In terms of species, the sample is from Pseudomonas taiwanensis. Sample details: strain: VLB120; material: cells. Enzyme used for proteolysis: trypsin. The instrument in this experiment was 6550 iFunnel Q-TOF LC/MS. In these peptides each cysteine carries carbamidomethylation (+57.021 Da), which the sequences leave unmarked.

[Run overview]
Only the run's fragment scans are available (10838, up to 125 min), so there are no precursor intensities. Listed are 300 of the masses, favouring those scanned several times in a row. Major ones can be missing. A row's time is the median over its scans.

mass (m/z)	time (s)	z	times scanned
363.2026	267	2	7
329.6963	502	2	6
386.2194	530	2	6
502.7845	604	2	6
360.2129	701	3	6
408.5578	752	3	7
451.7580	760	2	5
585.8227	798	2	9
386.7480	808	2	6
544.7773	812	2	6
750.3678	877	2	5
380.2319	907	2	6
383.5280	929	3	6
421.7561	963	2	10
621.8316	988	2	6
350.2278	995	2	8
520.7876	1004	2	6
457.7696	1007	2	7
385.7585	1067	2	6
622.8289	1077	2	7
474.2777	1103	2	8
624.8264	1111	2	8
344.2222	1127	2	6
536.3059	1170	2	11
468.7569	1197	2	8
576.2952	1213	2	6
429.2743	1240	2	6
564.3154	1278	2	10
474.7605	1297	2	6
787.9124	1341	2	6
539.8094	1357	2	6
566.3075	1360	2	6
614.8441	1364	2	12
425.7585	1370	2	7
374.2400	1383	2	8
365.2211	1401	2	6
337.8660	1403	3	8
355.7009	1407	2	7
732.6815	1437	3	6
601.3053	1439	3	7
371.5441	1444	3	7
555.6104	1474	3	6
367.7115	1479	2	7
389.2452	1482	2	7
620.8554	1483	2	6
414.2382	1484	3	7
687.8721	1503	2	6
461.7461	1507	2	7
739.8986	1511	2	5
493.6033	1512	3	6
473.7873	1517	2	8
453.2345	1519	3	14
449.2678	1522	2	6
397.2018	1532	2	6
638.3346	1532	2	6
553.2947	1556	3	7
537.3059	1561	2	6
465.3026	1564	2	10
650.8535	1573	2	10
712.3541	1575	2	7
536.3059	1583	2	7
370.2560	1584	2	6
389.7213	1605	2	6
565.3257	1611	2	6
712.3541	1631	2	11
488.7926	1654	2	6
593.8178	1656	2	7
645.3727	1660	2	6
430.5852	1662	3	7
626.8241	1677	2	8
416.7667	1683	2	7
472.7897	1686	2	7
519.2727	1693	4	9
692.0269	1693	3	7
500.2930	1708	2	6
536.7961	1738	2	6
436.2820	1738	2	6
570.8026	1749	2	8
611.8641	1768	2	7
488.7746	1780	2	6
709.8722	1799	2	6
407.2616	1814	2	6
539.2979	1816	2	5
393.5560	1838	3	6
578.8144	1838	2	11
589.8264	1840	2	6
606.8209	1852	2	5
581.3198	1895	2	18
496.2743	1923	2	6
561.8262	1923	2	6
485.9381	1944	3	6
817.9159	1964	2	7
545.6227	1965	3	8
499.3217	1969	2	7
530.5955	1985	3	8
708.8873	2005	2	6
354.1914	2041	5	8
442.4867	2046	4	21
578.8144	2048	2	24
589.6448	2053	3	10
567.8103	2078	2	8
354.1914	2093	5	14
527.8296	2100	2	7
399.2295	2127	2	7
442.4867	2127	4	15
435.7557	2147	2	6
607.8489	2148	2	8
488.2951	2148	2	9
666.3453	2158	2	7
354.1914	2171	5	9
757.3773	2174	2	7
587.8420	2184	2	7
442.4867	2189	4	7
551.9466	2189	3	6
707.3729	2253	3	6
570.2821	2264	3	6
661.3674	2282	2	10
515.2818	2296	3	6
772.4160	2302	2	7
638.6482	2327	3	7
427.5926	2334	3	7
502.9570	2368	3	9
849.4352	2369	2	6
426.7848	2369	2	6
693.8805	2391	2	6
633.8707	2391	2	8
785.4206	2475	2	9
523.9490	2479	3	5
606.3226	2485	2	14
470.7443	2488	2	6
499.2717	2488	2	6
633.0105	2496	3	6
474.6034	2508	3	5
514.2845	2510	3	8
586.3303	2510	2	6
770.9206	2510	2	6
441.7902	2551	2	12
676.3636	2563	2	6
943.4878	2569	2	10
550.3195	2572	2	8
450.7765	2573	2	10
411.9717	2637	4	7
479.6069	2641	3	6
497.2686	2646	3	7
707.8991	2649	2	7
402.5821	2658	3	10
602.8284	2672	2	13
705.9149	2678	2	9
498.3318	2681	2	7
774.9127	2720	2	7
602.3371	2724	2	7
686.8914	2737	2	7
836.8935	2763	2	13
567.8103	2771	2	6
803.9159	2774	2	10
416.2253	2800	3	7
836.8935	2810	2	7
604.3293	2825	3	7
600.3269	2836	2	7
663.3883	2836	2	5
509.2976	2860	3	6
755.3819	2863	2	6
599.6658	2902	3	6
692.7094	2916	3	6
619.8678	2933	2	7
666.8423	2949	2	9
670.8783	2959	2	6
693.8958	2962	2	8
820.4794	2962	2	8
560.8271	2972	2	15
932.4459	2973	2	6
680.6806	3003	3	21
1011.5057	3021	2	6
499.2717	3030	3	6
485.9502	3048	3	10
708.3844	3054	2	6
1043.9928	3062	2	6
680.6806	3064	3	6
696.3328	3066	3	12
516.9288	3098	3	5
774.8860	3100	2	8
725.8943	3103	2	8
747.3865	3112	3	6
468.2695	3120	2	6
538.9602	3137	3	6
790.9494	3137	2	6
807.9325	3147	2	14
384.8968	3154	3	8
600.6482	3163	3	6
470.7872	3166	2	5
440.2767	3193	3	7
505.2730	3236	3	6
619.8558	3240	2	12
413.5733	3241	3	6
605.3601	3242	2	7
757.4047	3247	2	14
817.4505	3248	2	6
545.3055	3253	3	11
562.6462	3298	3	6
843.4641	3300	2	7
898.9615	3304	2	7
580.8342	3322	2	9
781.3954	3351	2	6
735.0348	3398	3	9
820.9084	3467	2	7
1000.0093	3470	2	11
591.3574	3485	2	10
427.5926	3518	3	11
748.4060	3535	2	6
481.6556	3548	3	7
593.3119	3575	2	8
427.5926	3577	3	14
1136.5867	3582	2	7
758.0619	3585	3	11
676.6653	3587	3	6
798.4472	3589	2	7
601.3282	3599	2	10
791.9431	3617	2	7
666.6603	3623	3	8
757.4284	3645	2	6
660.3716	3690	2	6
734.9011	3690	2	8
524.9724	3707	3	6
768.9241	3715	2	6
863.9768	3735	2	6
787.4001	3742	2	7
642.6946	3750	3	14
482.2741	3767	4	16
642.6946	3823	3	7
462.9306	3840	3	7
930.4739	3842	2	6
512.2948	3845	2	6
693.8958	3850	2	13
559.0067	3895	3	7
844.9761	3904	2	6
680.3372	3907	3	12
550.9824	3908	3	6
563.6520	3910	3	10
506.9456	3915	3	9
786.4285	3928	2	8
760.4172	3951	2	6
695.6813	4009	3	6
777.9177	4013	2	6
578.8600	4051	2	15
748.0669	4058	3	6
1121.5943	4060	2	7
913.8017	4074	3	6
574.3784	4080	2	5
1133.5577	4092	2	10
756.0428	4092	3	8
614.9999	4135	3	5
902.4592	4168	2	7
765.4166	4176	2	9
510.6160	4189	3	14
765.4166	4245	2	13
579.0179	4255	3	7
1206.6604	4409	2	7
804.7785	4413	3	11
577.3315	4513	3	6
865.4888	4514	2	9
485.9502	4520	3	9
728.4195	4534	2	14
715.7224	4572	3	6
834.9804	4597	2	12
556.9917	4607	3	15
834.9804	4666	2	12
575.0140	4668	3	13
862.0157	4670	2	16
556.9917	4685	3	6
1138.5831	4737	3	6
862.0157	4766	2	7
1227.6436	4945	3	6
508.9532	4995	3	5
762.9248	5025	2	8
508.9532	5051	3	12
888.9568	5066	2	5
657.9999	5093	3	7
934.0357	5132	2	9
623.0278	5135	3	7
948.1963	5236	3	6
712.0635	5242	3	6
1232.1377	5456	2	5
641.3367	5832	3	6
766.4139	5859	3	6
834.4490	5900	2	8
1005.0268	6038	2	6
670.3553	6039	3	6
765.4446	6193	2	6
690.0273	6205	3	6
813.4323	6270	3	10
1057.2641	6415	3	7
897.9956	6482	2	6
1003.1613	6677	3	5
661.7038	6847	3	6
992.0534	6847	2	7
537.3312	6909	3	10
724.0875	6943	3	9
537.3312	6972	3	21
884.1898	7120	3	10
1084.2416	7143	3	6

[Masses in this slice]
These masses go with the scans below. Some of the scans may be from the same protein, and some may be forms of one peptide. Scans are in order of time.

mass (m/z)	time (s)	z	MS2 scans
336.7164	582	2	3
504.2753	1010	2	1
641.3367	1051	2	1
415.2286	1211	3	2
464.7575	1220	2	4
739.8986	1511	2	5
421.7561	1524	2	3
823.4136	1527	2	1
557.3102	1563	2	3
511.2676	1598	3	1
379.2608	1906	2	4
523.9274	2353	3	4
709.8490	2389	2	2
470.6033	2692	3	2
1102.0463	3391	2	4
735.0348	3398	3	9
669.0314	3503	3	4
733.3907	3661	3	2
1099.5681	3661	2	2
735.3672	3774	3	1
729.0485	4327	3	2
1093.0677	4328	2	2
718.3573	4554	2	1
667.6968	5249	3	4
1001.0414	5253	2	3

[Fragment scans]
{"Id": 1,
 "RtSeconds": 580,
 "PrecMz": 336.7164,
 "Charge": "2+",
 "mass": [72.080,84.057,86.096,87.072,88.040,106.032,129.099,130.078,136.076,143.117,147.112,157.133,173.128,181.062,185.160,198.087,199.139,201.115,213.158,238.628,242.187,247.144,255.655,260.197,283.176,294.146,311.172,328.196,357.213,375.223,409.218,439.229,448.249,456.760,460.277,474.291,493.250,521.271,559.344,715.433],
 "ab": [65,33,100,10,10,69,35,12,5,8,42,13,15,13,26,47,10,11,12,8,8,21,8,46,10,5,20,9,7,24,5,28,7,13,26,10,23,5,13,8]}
ID: unknown

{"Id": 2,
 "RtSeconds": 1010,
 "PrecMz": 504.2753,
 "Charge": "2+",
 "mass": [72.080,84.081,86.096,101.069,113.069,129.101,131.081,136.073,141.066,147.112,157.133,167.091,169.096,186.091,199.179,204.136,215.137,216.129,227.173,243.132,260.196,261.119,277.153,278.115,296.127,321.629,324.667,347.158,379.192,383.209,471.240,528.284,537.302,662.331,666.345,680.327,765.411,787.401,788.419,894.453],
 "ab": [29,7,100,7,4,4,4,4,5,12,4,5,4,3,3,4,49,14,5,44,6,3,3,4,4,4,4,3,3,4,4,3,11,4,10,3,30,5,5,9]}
ID: IEVEGGYIK
Certainty: probable, 90%
Source protein: UDP-N-acetylglucosamine 1-carboxyvinyltransferase (murA, A0A7L9GGQ4)
Explained peaks: 72.080 (immonium V); 84.081 (immonium K-NH3); 86.096 (immonium L/I); 129.101 (y1-H2O); 136.073 (immonium Y); 147.112 (y1); 215.137 (a2); 243.132 (b2); 260.196 (y2); 277.153 (int. YI); 278.115 (int. GGY); 324.667 (y6-H2O 2+); 383.209 (y7 2+); 471.240 (b4); 537.302 (y5); 666.345 (y6); 765.411 (y7); 894.453 (y8)

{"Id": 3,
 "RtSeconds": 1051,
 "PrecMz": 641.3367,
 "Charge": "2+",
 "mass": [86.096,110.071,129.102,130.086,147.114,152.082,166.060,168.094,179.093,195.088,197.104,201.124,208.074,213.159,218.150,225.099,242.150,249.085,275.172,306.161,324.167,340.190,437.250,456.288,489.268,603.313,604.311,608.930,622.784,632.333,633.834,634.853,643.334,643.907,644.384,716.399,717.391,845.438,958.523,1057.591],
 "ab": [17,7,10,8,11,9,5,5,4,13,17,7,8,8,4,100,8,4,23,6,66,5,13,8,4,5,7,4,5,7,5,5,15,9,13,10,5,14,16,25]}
ID: SHVIELNVDGAK
Certainty: confident, 99%
Source protein: Large ribosomal subunit protein bL25 (rplY, A0ABR6V7H0)
Explained peaks: 86.096 (immonium L/I); 110.071 (immonium H); 129.102 (y1-H2O); 130.086 (y1-NH3); 147.114 (y1); 197.104 (a2); 201.124 (y2-NH3); 213.159 (int. VI); 218.150 (y2); 225.099 (b2); 275.172 (y3); 306.161 (b3-H2O); 324.167 (b3); 340.190 (b6 2+); 437.250 (b4); 489.268 (y5); 603.313 (y6); 716.399 (y7); 845.438 (y8); 958.523 (y9); 1057.591 (y10)

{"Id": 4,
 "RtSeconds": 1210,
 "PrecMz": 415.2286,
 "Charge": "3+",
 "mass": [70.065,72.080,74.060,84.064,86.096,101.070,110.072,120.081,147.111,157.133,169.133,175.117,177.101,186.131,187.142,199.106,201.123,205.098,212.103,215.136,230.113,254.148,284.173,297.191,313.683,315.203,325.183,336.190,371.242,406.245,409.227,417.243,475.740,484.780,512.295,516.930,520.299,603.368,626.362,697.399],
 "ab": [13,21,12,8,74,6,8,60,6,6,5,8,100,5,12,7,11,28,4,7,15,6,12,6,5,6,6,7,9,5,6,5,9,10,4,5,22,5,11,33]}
ID: GFAGTIASGVVHK
Certainty: confident, 99%
Source protein: Sulfate adenylyltransferase subunit 1 (cysN, A0ABR6VB78)
Explained peaks: 72.080 (immonium V); 74.060 (y1 2+); 86.096 (immonium L/I); 110.072 (immonium H); 120.081 (immonium F); 147.111 (y1); 177.101 (a2); 205.098 (b2); 212.103 (int. AGT-H2O); 230.113 (int. AGT); 284.173 (y2); 313.683 (y6 2+); 409.227 (precursor-H2O 3+); 484.780 (y10 2+); 520.299 (y11 2+); 626.362 (y6); 697.399 (y7)

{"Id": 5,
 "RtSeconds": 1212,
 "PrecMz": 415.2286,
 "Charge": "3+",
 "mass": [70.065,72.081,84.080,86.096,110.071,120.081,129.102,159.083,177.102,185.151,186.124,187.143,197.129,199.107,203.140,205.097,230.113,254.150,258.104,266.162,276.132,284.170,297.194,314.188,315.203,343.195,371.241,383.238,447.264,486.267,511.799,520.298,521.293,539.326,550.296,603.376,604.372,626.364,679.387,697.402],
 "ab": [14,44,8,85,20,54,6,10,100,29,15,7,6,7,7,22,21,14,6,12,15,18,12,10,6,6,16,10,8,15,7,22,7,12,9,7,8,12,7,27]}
The same precursor as scan 4 and at about the same time. Shared peaks include scan 4's b2, y2, y6, y7 and y11 2+.
ID: GFAGTIASGVVHK
Certainty: confident, 99%
Source protein: Sulfate adenylyltransferase subunit 1 (cysN, A0ABR6VB78)
Explained peaks: 72.081 (immonium V); 84.080 (immonium K-NH3); 86.096 (immonium L/I); 110.071 (immonium H); 120.081 (immonium F); 129.102 (y1-H2O); 177.102 (a2); 205.097 (b2); 230.113 (int. AGT); 266.162 (y2-H2O); 276.132 (b3); 284.170 (y2); 343.195 (int. AGTI); 383.238 (y3); 447.264 (y9-H2O 2+); 520.298 (y11 2+); 539.326 (y5); 626.364 (y6); 679.387 (y7-H2O); 697.402 (y7)

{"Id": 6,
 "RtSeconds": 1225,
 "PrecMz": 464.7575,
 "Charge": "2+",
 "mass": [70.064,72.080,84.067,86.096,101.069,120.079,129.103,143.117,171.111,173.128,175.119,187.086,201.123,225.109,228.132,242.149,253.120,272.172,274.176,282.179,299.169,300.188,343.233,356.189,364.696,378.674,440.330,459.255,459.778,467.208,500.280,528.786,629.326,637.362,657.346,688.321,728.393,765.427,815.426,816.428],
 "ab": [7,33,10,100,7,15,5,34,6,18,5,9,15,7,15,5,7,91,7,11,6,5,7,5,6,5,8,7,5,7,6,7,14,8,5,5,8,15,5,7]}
ID: LSVEIDPR
Certainty: confident, 99%
Source protein: UDP-N-acetylglucosamine 1-carboxyvinyltransferase (murA, A0A7L9GGQ4)
Explained peaks: 70.064 (immonium P); 72.080 (immonium V); 86.096 (immonium L/I); 173.128 (a2); 175.119 (y1); 201.123 (b2); 272.172 (y2); 282.179 (b3-H2O); 356.189 (y6-NH3 2+); 364.696 (y6 2+); 500.280 (y4); 629.326 (y5); 657.346 (b6); 728.393 (y6); 815.426 (y7)

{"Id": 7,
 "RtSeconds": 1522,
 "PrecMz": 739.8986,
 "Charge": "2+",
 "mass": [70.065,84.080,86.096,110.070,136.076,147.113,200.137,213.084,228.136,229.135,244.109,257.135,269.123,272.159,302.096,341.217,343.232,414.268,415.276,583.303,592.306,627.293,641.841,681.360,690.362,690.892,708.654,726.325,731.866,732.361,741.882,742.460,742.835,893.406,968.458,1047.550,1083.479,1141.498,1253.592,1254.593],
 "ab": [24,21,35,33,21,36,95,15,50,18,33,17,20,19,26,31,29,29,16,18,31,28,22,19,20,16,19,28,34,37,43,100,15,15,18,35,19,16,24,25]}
ID: VPVHFINEEAPVK
Certainty: confident, 99%
Source protein: Large ribosomal subunit protein bL25 (rplY, A0ABR6V7H0)
Explained peaks: 70.065 (immonium P); 84.080 (immonium K-NH3); 86.096 (immonium L/I); 110.070 (immonium H); 147.113 (y1); 343.232 (y3); 414.268 (y4); 583.303 (y10-H2O 2+); 592.306 (y10 2+); 641.841 (y11 2+); 681.360 (y12-H2O 2+); 690.362 (y12 2+)

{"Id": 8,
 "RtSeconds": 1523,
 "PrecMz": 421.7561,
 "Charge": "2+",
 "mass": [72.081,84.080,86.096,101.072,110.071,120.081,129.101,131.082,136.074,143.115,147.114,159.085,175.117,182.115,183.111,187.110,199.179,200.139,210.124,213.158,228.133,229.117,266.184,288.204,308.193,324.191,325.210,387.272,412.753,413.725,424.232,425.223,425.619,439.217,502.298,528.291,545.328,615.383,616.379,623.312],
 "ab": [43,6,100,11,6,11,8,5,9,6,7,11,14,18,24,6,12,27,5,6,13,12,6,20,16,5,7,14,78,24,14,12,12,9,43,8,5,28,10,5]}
ID: QVLDVLR
Certainty: probable, 95%
Source protein: Sulfate adenylyltransferase subunit 1 (cysN, A0ABR6VB78)
Explained peaks: 72.081 (immonium V); 86.096 (immonium L/I); 101.072 (a1); 175.117 (y1); 200.139 (a2); 210.124 (b2-H2O); 213.158 (int. VL); 228.133 (b2); 229.117 (int. LD); 288.204 (y2); 308.193 (y5 2+); 324.191 (b3-NH3); 387.272 (y3); 412.753 (precursor-H2O 2+); 439.217 (b4-NH3); 502.298 (y4); 615.383 (y5)

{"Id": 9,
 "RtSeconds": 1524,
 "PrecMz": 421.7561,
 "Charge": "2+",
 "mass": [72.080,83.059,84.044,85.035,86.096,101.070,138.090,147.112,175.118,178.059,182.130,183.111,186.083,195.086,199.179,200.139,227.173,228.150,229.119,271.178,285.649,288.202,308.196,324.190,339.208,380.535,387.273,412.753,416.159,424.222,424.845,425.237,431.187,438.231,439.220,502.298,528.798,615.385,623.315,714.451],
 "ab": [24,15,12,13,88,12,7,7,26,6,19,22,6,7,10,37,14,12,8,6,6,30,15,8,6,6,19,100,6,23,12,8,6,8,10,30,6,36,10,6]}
Same precursor as scan 8 and at about the same time. The peaks in common include scan 8's y1, y2, y3, y4, y5 and y5 2+.
ID: QVLDVLR
Certainty: confident, 99%
Source protein: Sulfate adenylyltransferase subunit 1 (cysN, A0ABR6VB78)
Explained peaks: 72.080 (immonium V); 84.044 (immonium Q-NH3); 86.096 (immonium L/I); 101.070 (a1); 175.118 (y1); 200.139 (a2); 229.119 (int. LD); 271.178 (y2-NH3); 288.202 (y2); 308.196 (y5 2+); 324.190 (b3-NH3); 387.273 (y3); 412.753 (precursor-H2O 2+); 438.231 (b4-H2O); 439.220 (b4-NH3); 502.298 (y4); 615.385 (y5); 714.451 (y6)

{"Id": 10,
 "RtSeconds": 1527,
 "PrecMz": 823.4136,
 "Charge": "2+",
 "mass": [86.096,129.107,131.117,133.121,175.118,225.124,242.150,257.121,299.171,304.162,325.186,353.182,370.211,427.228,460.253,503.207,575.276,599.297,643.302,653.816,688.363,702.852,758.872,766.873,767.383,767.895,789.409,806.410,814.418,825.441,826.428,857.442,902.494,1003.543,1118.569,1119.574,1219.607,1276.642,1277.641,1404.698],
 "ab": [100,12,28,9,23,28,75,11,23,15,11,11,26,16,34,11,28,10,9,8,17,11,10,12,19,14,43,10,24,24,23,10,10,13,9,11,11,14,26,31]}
ID: IQGAGTDTITIDGVER
Certainty: confident, 99%
Source protein: UDP-N-acetylglucosamine 1-carboxyvinyltransferase (murA, A0A7L9GGQ4)
Explained peaks: 86.096 (immonium L/I); 175.118 (y1); 225.124 (b2-NH3); 242.150 (b2); 299.171 (b3); 304.162 (y2); 353.182 (b4-NH3); 370.211 (b4); 427.228 (b5); 460.253 (y4); 575.276 (y5); 643.302 (b7); 688.363 (y6); 702.852 (y14 2+); 766.873 (y15 2+); 789.409 (y7); 814.418 (precursor-H2O 2+); 857.442 (b9); 902.494 (y8); 1003.543 (y9); 1118.569 (y10); 1119.574 (y10 isotope); 1219.607 (y11); 1276.642 (y12); 1404.698 (y14)

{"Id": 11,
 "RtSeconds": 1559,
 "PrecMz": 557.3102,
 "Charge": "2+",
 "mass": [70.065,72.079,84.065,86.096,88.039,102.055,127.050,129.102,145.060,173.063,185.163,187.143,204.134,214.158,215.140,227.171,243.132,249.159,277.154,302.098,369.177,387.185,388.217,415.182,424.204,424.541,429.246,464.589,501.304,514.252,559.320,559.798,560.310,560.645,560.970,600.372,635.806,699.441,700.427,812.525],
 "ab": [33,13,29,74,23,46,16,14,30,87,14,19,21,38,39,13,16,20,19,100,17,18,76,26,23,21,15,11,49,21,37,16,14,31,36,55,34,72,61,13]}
ID: GDEIVVLPSGK
Certainty: confident, 99%
Source protein: Sulfate adenylyltransferase subunit 1 (cysN, A0ABR6VB78)
Explained peaks: 70.065 (immonium P); 72.079 (immonium V); 86.096 (immonium L/I); 88.039 (immonium D); 102.055 (immonium E); 129.102 (y1-H2O); 145.060 (a2); 204.134 (y2); 302.098 (b3); 387.185 (a4); 388.217 (y4); 415.182 (b4); 501.304 (y5); 514.252 (b5); 600.372 (y6); 699.441 (y7); 812.525 (y8)

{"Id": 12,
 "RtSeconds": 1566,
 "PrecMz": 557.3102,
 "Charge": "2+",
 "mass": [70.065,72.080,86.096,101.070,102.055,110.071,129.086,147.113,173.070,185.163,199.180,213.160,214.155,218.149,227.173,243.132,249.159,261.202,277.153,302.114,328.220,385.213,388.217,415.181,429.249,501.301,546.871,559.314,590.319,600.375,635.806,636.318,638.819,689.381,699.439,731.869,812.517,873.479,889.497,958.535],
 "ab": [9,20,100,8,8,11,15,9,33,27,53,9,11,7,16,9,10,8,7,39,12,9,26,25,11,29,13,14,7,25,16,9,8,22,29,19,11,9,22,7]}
Same precursor as scan 11 and at about the same time. Recurring here: scan 11's b4, y4, y5, y6, y7 and y8.
ID: GDEIVVLPSGK
Certainty: confident, 99%
Source protein: Sulfate adenylyltransferase subunit 1 (cysN, A0ABR6VB78)
Explained peaks: 70.065 (immonium P); 72.080 (immonium V); 86.096 (immonium L/I); 102.055 (immonium E); 147.113 (y1); 388.217 (y4); 415.181 (b4); 501.301 (y5); 600.375 (y6); 699.439 (y7); 812.517 (y8)

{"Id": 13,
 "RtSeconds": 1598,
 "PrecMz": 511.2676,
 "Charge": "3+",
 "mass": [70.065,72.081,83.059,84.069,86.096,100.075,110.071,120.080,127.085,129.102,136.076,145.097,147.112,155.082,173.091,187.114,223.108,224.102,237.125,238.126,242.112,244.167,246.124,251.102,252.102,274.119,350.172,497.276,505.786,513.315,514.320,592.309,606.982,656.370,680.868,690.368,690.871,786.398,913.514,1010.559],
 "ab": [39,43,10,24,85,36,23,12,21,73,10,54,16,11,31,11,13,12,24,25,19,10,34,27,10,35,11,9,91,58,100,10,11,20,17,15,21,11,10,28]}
ID: ATSYVPGSIASITHK
Certainty: probable, 90%
Source protein: Sulfate adenylyltransferase subunit 1 (cysN, A0ABR6VB78)
Explained peaks: 70.065 (immonium P); 72.081 (immonium V); 86.096 (immonium L/I); 110.071 (immonium H); 129.102 (y1-H2O); 136.076 (immonium Y); 145.097 (a2); 147.112 (y1); 155.082 (b2-H2O); 173.091 (b2); 223.108 (int. SY-CO); 242.112 (b3-H2O); 251.102 (int. SY); 350.172 (int. SYV); 497.276 (y10-NH3 2+); 505.786 (y10 2+); 656.370 (y6); 913.514 (y9); 1010.559 (y10)

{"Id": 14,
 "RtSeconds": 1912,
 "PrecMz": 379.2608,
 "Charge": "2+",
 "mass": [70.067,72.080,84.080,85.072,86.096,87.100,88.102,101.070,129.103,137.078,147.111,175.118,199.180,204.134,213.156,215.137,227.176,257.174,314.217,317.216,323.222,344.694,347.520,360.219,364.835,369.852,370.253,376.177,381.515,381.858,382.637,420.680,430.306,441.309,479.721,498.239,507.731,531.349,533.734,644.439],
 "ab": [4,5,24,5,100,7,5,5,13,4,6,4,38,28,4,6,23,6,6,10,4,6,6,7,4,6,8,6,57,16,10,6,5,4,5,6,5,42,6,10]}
ID: LLTILGK
Certainty: confident, 99%
Source protein: Cell division protein FtsZ (ftsZ, A0ABR6V8W0)
Explained peaks: 84.080 (immonium K-NH3); 86.096 (immonium L/I); 87.100 (immonium L/I isotope); 129.103 (y1-H2O); 147.111 (y1); 199.180 (a2); 204.134 (y2); 215.137 (int. LT); 227.176 (b2); 257.174 (y5-H2O 2+); 317.216 (y3); 370.253 (precursor-H2O 2+); 430.306 (y4); 441.309 (b4); 531.349 (y5); 644.439 (y6)

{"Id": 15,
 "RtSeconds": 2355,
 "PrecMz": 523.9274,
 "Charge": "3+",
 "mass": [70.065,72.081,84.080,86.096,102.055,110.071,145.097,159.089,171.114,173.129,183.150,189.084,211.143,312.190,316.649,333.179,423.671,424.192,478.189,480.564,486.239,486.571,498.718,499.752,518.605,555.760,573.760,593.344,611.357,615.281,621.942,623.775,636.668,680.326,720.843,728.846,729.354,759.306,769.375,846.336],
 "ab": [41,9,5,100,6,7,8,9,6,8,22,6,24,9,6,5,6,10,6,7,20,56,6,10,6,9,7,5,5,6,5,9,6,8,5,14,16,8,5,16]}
ID: LPLTWLSEGCHEK
Certainty: confident, 99%
Source protein: 4-hydroxy-tetrahydrodipicolinate synthase (dapA, A0ABR6VD22)
Explained peaks: 70.065 (immonium P); 84.080 (immonium K-NH3); 86.096 (immonium L/I); 102.055 (immonium E); 110.071 (immonium H); 159.089 (immonium W); 183.150 (a2); 211.143 (b2); 312.190 (int. PLT); 423.671 (y7 2+); 593.344 (b5-H2O); 611.357 (b5); 623.775 (y10 2+); 680.326 (y11 2+); 728.846 (y12 2+); 729.354 (y12 2+ isotope); 759.306 (y6); 846.336 (y7)

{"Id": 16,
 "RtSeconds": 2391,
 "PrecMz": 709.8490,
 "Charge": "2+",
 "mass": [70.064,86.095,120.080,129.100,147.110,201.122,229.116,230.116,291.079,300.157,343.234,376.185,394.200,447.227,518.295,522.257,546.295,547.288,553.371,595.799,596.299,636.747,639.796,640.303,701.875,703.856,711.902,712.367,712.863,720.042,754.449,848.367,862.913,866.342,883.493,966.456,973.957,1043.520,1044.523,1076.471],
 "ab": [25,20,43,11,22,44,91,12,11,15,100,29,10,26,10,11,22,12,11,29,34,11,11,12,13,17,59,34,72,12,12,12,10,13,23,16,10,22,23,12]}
ID: DLFCESNPIPVK
Certainty: confident, 99%
Source protein: 4-hydroxy-tetrahydrodipicolinate synthase (dapA, A0ABR6VD22)
Explained peaks: 70.064 (immonium P); 86.095 (immonium L/I); 120.080 (immonium F); 147.110 (y1); 201.122 (a2); 229.116 (b2); 343.234 (y3); 376.185 (b3); 522.257 (y9 2+); 553.371 (y5); 595.799 (y10 2+); 596.299 (y10 2+ isotope); 754.449 (y7); 866.342 (b7); 883.493 (y8); 1043.520 (y9); 1044.523 (y9 isotope); 1076.471 (b9)

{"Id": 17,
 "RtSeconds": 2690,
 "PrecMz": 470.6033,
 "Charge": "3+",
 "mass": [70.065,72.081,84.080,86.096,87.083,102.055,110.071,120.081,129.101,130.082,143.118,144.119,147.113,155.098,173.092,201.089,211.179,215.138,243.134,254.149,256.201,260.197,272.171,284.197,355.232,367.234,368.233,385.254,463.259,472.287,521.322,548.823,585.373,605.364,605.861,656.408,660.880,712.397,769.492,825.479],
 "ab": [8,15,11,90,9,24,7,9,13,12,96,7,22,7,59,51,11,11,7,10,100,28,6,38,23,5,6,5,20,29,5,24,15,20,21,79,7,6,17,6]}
ID: AEIGTIIHLSDLK
Certainty: confident, 99%
Source protein: Large ribosomal subunit protein bL25 (rplY, A0ABR6V7H0)
Explained peaks: 84.080 (immonium K-NH3); 86.096 (immonium L/I); 102.055 (immonium E); 110.071 (immonium H); 129.101 (y1-H2O); 147.113 (y1); 173.092 (a2); 201.089 (b2); 260.197 (y2); 548.823 (y10 2+); 605.364 (y11 2+); 605.861 (y11 2+ isotope); 660.880 (y12-H2O 2+); 712.397 (y6); 825.479 (y7)

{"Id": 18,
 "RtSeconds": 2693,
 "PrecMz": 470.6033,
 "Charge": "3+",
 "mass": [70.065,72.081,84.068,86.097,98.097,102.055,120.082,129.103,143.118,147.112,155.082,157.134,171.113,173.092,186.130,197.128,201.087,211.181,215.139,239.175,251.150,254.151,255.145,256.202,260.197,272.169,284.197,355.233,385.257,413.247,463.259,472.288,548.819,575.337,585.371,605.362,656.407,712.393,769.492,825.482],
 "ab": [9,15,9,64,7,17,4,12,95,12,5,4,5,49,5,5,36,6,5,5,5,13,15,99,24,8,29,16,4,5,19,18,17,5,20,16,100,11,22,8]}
The same precursor as scan 17 and at about the same time. Recurring here: that scan's b2, y1, y2, y6, y7, y10 2+ and y11 2+.
ID: AEIGTIIHLSDLK
Certainty: confident, 99%
Source protein: Large ribosomal subunit protein bL25 (rplY, A0ABR6V7H0)
Explained peaks: 86.097 (immonium L/I); 102.055 (immonium E); 129.103 (y1-H2O); 147.112 (y1); 173.092 (a2); 201.087 (b2); 260.197 (y2); 413.247 (y7 2+); 548.819 (y10 2+); 575.337 (y5); 605.362 (y11 2+); 712.393 (y6); 825.482 (y7)

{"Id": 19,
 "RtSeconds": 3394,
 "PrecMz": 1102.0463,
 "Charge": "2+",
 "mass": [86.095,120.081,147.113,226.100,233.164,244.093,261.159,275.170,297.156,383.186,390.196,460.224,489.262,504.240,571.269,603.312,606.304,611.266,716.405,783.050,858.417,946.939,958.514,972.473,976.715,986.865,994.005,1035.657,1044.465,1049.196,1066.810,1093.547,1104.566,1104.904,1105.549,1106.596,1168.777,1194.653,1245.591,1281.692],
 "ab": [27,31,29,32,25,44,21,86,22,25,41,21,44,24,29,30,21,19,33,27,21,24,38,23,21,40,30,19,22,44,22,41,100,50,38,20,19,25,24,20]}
Compared with scan 3, the neutral mass is about 921.42 Da heavier. The peaks in common include scan 3's y1, y3, y5, y6, y7 and y9. Shifted by that mass: that scan's b3 to 1245.591 (b11 here).
ID: LFENEAAFSHVIELNVDGAK
Certainty: confident, 99%
Source protein: Large ribosomal subunit protein bL25 (rplY, A0ABR6V7H0)
Explained peaks: 86.095 (immonium L/I); 120.081 (immonium F); 147.113 (y1); 233.164 (a2); 244.093 (int. EN); 261.159 (b2); 275.170 (y3); 390.196 (b3); 489.262 (y5); 504.240 (b4); 603.312 (y6); 716.405 (y7); 958.514 (y9); 1093.547 (precursor-NH3 2+); 1194.653 (y11); 1245.591 (b11); 1281.692 (y12)

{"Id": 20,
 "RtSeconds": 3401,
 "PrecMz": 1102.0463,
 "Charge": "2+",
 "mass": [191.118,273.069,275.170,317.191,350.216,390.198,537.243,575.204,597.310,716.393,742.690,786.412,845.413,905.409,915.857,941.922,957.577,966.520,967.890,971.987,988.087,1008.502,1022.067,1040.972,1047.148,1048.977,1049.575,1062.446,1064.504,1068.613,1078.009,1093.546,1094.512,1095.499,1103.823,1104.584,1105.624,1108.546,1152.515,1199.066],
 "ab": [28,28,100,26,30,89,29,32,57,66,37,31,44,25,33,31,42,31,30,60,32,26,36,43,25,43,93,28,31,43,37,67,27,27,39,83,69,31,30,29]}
Same precursor as scan 19 and at about the same time. Recurring here: scan 19's b3, y3 and y7.
ID: LFENEAAFSHVIELNVDGAK
Certainty: possible, 60%
Source protein: Large ribosomal subunit protein bL25 (rplY, A0ABR6V7H0), if the peptide is right
Explained peaks: 275.170 (y3); 390.198 (b3); 716.393 (y7); 905.409 (b8-NH3); 971.987 (y18 2+); 1093.546 (precursor-NH3 2+)

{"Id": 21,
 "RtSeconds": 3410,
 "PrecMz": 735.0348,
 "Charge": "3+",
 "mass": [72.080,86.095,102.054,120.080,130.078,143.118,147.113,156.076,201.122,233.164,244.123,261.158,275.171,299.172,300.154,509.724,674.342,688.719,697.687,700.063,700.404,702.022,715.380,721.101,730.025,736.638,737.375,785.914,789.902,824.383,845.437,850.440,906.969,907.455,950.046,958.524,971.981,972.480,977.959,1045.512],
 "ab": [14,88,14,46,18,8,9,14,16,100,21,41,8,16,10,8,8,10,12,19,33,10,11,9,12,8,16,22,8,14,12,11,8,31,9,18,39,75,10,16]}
The same neutral mass as scan 19, at another charge and at about the same time. Recurring here: that scan's b2, y1, y3 and y9.
ID: LFENEAAFSHVIELNVDGAK
Certainty: probable, 90%
Source protein: Large ribosomal subunit protein bL25 (rplY, A0ABR6V7H0)
Explained peaks: 72.080 (immonium V); 86.095 (immonium L/I); 102.054 (immonium E); 120.080 (immonium F); 147.113 (y1); 201.122 (y2-NH3); 233.164 (a2); 261.158 (b2); 275.171 (y3); 785.914 (y15 2+); 845.437 (y8); 850.440 (y16 2+); 907.455 (b16 2+); 958.524 (y9); 971.981 (y18 2+); 972.480 (y18 2+ isotope); 1045.512 (y19 2+)

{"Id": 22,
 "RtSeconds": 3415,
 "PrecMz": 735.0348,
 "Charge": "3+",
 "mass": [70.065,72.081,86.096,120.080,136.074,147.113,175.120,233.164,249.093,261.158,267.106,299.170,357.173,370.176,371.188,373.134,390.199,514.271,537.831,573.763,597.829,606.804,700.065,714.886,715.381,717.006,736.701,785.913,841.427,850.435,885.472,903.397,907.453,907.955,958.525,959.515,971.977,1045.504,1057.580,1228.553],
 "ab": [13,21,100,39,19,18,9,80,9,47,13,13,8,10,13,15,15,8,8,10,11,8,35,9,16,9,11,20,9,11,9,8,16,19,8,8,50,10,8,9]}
The same precursor as scan 21 and at about the same time. The peaks in common include scan 21's b2, b16 2+, y1, y9, y15 2+, y16 2+, y18 2+ and y19 2+.
ID: LFENEAAFSHVIELNVDGAK
Certainty: confident, 99%
Source protein: Large ribosomal subunit protein bL25 (rplY, A0ABR6V7H0)
Explained peaks: 72.081 (immonium V); 86.096 (immonium L/I); 120.080 (immonium F); 147.113 (y1); 233.164 (a2); 261.158 (b2); 357.173 (int. ELN); 373.134 (int. ENE); 390.199 (b3); 573.763 (b10 2+); 597.829 (y11 2+); 714.886 (y13 2+); 785.913 (y15 2+); 841.427 (y16-H2O 2+); 850.435 (y16 2+); 907.453 (b16 2+); 907.955 (b16 2+ isotope); 958.525 (y9); 971.977 (y18 2+); 1045.504 (y19 2+); 1057.580 (y10); 1228.553 (b11-NH3)

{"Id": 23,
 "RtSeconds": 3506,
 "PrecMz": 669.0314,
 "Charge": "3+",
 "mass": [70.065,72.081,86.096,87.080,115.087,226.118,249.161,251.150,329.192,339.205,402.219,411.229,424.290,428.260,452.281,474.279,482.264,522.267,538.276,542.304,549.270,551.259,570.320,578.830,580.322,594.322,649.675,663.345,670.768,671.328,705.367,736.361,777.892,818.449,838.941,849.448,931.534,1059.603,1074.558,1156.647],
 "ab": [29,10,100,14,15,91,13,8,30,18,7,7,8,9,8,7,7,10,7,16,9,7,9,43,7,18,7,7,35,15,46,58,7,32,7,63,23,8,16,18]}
ID: HIAEAVDIPQILYNVPGR
Certainty: confident, 99%
Source protein: 4-hydroxy-tetrahydrodipicolinate synthase (dapA, A0ABR6VD22)
Explained peaks: 70.065 (immonium P); 72.081 (immonium V); 86.096 (immonium L/I); 226.118 (b4 2+); 251.150 (b2); 329.192 (y3); 428.260 (y4); 522.267 (b5); 542.304 (y5); 578.830 (y10 2+); 594.322 (b11 2+); 705.367 (y6); 736.361 (b7); 818.449 (y7); 849.448 (b8); 931.534 (y8); 1059.603 (y9); 1074.558 (b10); 1156.647 (y10)

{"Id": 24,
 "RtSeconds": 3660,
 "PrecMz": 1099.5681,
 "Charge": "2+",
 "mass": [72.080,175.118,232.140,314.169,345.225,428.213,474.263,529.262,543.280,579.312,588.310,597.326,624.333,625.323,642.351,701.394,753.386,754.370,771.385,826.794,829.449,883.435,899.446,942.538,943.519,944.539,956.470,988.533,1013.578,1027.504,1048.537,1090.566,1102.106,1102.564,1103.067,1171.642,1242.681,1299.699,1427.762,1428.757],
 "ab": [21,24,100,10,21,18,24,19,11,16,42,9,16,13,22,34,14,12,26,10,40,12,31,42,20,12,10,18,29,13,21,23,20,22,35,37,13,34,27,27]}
ID: VDVNTLEQGAASALQLNEIGR
Certainty: confident, 99%
Source protein: Sulfate adenylyltransferase subunit 1 (cysN, A0ABR6VB78)
Explained peaks: 72.080 (immonium V); 175.118 (y1); 232.140 (y2); 314.169 (b3); 345.225 (y3); 428.213 (b4); 474.263 (y4); 529.262 (b5); 588.310 (y5); 624.333 (b6-H2O); 625.323 (b6-NH3); 642.351 (b6); 701.394 (y6); 753.386 (b7-H2O); 754.370 (b7-NH3); 771.385 (b7); 829.449 (y7); 899.446 (b8); 942.538 (y8); 956.470 (b9); 1013.578 (y9); 1027.504 (b10); 1090.566 (precursor-H2O 2+); 1171.642 (y11); 1242.681 (y12); 1299.699 (y13); 1427.762 (y14); 1428.757 (y14 isotope)

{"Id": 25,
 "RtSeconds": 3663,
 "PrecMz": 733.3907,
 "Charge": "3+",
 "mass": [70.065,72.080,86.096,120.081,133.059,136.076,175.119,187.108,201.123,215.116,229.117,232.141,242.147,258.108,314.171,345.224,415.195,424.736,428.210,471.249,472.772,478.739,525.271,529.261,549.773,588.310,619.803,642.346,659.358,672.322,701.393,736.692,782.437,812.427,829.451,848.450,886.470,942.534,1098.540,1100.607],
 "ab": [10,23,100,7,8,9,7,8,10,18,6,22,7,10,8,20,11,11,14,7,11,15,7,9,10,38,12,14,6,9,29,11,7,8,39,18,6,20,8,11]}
Same neutral mass as scan 24, in a different charge state and at about the same time. Shared peaks include that scan's b6, y1, y2, y3, y5, y6, y7 and y8.
ID: VDVNTLEQGAASALQLNEIGR
Certainty: probable, 90%
Source protein: Sulfate adenylyltransferase subunit 1 (cysN, A0ABR6VB78)
Explained peaks: 72.080 (immonium V); 86.096 (immonium L/I); 175.119 (y1); 187.108 (a2); 215.116 (y2-NH3); 232.141 (y2); 242.147 (int. LQ); 258.108 (int. EQ); 314.171 (b3); 345.224 (y3); 428.210 (b4); 529.261 (b5); 588.310 (y5); 642.346 (b6); 701.393 (y6); 812.427 (y7-NH3); 829.451 (y7); 942.534 (y8); 1098.540 (b11); 1100.607 (y10)

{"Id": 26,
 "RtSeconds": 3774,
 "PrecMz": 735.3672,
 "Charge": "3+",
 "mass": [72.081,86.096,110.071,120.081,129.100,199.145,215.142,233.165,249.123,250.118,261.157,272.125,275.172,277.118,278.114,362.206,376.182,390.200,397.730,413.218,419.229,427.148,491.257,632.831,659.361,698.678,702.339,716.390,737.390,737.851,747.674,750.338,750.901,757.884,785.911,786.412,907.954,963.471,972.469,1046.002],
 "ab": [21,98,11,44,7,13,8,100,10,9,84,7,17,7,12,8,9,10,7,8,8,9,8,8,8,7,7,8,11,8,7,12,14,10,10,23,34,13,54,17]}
Against scan 21, this peptide measures about 1.00 Da heavier. Recurring here: scan 21's b2, y3 and y15 2+. Shifted by that mass, divided by the ion's charge: scan 21's b16 2+ to 907.954, y18 2+ to 972.469, y19 2+ to 1046.002.
ID: LFEN[Deamidated]EAAFSHVIELNVDGAK
Certainty: likely, 75%
Source protein: Large ribosomal subunit protein bL25 (rplY, A0ABR6V7H0), if the peptide is right
Explained peaks: 72.081 (immonium V); 86.096 (immonium L/I); 110.071 (immonium H); 120.081 (immonium F); 129.100 (y1-H2O); 233.165 (a2); 249.123 (int. FE-CO); 261.157 (b2); 272.125 (int. EAA); 275.172 (y3); 277.118 (int. FE); 362.206 (a3); 390.200 (b3); 632.831 (y12-NH3 2+); 716.390 (y7); 785.911 (y15 2+); 907.954 (b16 2+); 963.471 (y18-H2O 2+); 972.469 (y18 2+); 1046.002 (y19 2+)

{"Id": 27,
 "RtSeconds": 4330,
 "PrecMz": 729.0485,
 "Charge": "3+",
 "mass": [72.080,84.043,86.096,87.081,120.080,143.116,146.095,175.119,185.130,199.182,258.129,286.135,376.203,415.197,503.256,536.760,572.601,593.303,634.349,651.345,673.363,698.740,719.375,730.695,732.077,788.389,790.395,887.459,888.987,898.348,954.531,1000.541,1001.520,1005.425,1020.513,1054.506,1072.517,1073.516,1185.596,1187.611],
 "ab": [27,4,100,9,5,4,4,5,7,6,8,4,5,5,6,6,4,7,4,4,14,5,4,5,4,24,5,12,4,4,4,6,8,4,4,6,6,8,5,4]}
ID: VGTTGEEVDLALLVDGLQAER
Certainty: probable, 90%
Source protein: Sulfate adenylyltransferase subunit 1 (cysN, A0ABR6VB78)
Explained peaks: 72.080 (immonium V); 84.043 (immonium E-H2O); 86.096 (immonium L/I); 175.119 (y1); 185.130 (int. LA); 503.256 (y4); 673.363 (y6); 788.389 (y7); 887.459 (y8); 1000.541 (y9); 1054.506 (b11-H2O); 1072.517 (b11); 1073.516 (b11 isotope); 1185.596 (b12)

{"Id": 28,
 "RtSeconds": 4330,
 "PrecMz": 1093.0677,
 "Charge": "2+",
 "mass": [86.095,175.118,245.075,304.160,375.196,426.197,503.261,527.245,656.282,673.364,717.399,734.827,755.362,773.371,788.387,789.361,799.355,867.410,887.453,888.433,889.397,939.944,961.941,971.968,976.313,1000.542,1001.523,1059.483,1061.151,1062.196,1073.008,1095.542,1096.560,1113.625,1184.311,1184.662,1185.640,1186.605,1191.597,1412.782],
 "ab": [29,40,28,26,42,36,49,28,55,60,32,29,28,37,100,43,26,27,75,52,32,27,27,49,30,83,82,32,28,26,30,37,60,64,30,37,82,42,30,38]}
The same neutral mass as scan 27, at another charge and at about the same time. The peaks in common include scan 27's y1, y4, y6, y7, y8 and y9.
ID: VGTTGEEVDLALLVDGLQAER
Certainty: confident, 99%
Source protein: Sulfate adenylyltransferase subunit 1 (cysN, A0ABR6VB78)
Explained peaks: 86.095 (immonium L/I); 175.118 (y1); 304.160 (y2); 375.196 (y3); 503.261 (y4); 527.245 (b6-H2O); 656.282 (b7-H2O); 673.364 (y6); 755.362 (b8-H2O); 773.371 (b8); 788.387 (y7); 887.453 (y8); 1000.542 (y9); 1113.625 (y10); 1184.662 (y11); 1412.782 (y13)

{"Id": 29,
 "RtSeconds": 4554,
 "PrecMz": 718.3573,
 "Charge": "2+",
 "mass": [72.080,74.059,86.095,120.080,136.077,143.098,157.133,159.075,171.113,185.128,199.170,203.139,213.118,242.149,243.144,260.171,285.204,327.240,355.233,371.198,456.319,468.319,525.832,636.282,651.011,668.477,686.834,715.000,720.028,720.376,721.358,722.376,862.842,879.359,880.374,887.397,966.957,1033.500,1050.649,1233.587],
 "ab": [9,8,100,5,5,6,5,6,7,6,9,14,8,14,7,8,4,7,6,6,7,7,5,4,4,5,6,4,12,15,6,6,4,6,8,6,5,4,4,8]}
ID: GLAIIEECFAEIA
Certainty: possible, 50%
Other possibilities: GLAIIEECFAELA [possible, 50%]
The I/L forms fit the peaks equally well.
Source protein: 5-aminovalerate aminotransferase DavT (gabT, A0A7L9GJ28)
Explained peaks, taking the likeliest candidate: 86.095 (immonium L/I); 120.080 (immonium F); 171.113 (b2); 185.128 (y2-H2O); 203.139 (y2); 242.149 (b3); 327.240 (a4); 355.233 (b4); 468.319 (b5); 1033.500 (b9); 1233.587 (b11)

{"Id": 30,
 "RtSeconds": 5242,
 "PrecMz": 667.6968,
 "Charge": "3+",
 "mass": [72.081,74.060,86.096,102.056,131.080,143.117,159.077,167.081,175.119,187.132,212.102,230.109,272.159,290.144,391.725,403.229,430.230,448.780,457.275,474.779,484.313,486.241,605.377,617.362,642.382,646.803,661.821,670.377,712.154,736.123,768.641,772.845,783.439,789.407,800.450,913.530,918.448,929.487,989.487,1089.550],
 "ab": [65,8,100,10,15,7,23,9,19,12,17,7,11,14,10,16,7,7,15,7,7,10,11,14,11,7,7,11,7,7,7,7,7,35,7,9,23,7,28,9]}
ID: ASASLVLSALVAEGDTLIDR
Certainty: confident, 99%
Source protein: UDP-N-acetylglucosamine 1-carboxyvinyltransferase (murA, A0A7L9GGQ4)
Explained peaks: 72.081 (immonium V); 74.060 (immonium T); 86.096 (immonium L/I); 102.056 (immonium E); 131.080 (a2); 159.077 (b2); 175.119 (y1); 212.102 (b3-H2O); 272.159 (int. ASL); 290.144 (y2); 403.229 (y3); 430.230 (b5); 486.241 (y9-H2O 2+); 617.362 (y5); 642.382 (b7); 789.407 (y7); 800.450 (b9); 913.530 (b10); 918.448 (y8); 989.487 (y9)

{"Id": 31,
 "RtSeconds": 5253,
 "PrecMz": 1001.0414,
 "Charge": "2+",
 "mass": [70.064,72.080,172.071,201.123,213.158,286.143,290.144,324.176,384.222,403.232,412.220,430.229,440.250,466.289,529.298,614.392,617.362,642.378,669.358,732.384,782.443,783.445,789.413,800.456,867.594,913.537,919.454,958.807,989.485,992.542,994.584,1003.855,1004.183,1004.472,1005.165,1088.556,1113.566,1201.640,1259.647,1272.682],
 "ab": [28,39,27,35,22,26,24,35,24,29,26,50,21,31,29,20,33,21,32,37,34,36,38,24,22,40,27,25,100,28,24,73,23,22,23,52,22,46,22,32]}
Same neutral mass as scan 30, in a different charge state and at about the same time. Shared peaks include that scan's b7, b9, b10, y2, y3, y5, y7 and y9.
ID: ASASLVLSALVAEGDTLIDR
Certainty: confident, 99%
Source protein: UDP-N-acetylglucosamine 1-carboxyvinyltransferase (murA, A0A7L9GGQ4)
Explained peaks: 72.080 (immonium V); 201.123 (int. SL); 213.158 (int. LV); 290.144 (y2); 403.232 (y3); 412.220 (b5-H2O); 430.229 (b5); 529.298 (b6); 617.362 (y5); 642.378 (b7); 732.384 (y6); 782.443 (b9-H2O); 789.413 (y7); 800.456 (b9); 913.537 (b10); 989.485 (y9); 992.542 (precursor-NH3 2+); 994.584 (b11-H2O); 1088.556 (y10); 1201.640 (y11); 1272.682 (y12)

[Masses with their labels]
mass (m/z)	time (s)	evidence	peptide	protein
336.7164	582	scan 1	unknown	-
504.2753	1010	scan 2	IEVEGGYIK	murA
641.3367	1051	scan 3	SHVIELNVDGAK	rplY
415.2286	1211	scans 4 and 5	GFAGTIASGVVHK	cysN
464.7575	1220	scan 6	LSVEIDPR	murA
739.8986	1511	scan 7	VPVHFINEEAPVK	rplY
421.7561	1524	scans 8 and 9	QVLDVLR	cysN
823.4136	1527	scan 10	IQGAGTDTITIDGVER	murA
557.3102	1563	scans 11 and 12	GDEIVVLPSGK	cysN
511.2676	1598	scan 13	ATSYVPGSIASITHK	cysN
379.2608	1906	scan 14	LLTILGK	ftsZ
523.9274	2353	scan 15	LPLTWLSEGCHEK	dapA
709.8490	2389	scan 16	DLFCESNPIPVK	dapA
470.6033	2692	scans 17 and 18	AEIGTIIHLSDLK	rplY
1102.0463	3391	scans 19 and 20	LFENEAAFSHVIELNVDGAK	rplY
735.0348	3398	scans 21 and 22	LFENEAAFSHVIELNVDGAK	rplY
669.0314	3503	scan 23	HIAEAVDIPQILYNVPGR	dapA
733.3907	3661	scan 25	VDVNTLEQGAASALQLNEIGR	cysN
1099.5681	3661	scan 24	VDVNTLEQGAASALQLNEIGR	cysN
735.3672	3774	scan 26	LFEN[Deamidated]EAAFSHVIELNVDGAK (uncertain)	rplY, if the peptide is right
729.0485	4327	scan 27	VGTTGEEVDLALLVDGLQAER	cysN
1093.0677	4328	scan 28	VGTTGEEVDLALLVDGLQAER	cysN
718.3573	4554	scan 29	GLAIIEECFAEIA (I or L uncertain)	gabT
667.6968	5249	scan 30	ASASLVLSALVAEGDTLIDR	murA
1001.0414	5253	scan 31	ASASLVLSALVAEGDTLIDR	murA

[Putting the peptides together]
- Scans 2, 6, 10, 30 and 31: 4 peptides of UDP-N-acetylglucosamine 1-carboxyvinyltransferase (murA, A0A7L9GGQ4). These scans cover residues 70-77, 138-146, 208-223 and 375-394 of its 421 residues.
- Scans 3, 7, 17, 18, 19, 21 and 22: 4 peptides of Large ribosomal subunit protein bL25 (rplY, A0ABR6V7H0). These scans cover residues 52-71, 106-118 and 150-162 of its 197 residues. Scans 20 and 26 may belong here too.
- Scans 4, 5, 8, 9, 11, 12, 13, 24, 25, 27 and 28: 6 peptides of Sulfate adenylyltransferase subunit 1 (cysN, A0ABR6VB78). These scans cover residues 66-86, 260-283, 358-393 and 622-628 of its 633 residues.
- Scans 15, 16 and 23: 3 peptides of 4-hydroxy-tetrahydrodipicolinate synthase (dapA, A0ABR6VD22). These scans cover residues 124-141, 245-256 and 271-283 of its 295 residues.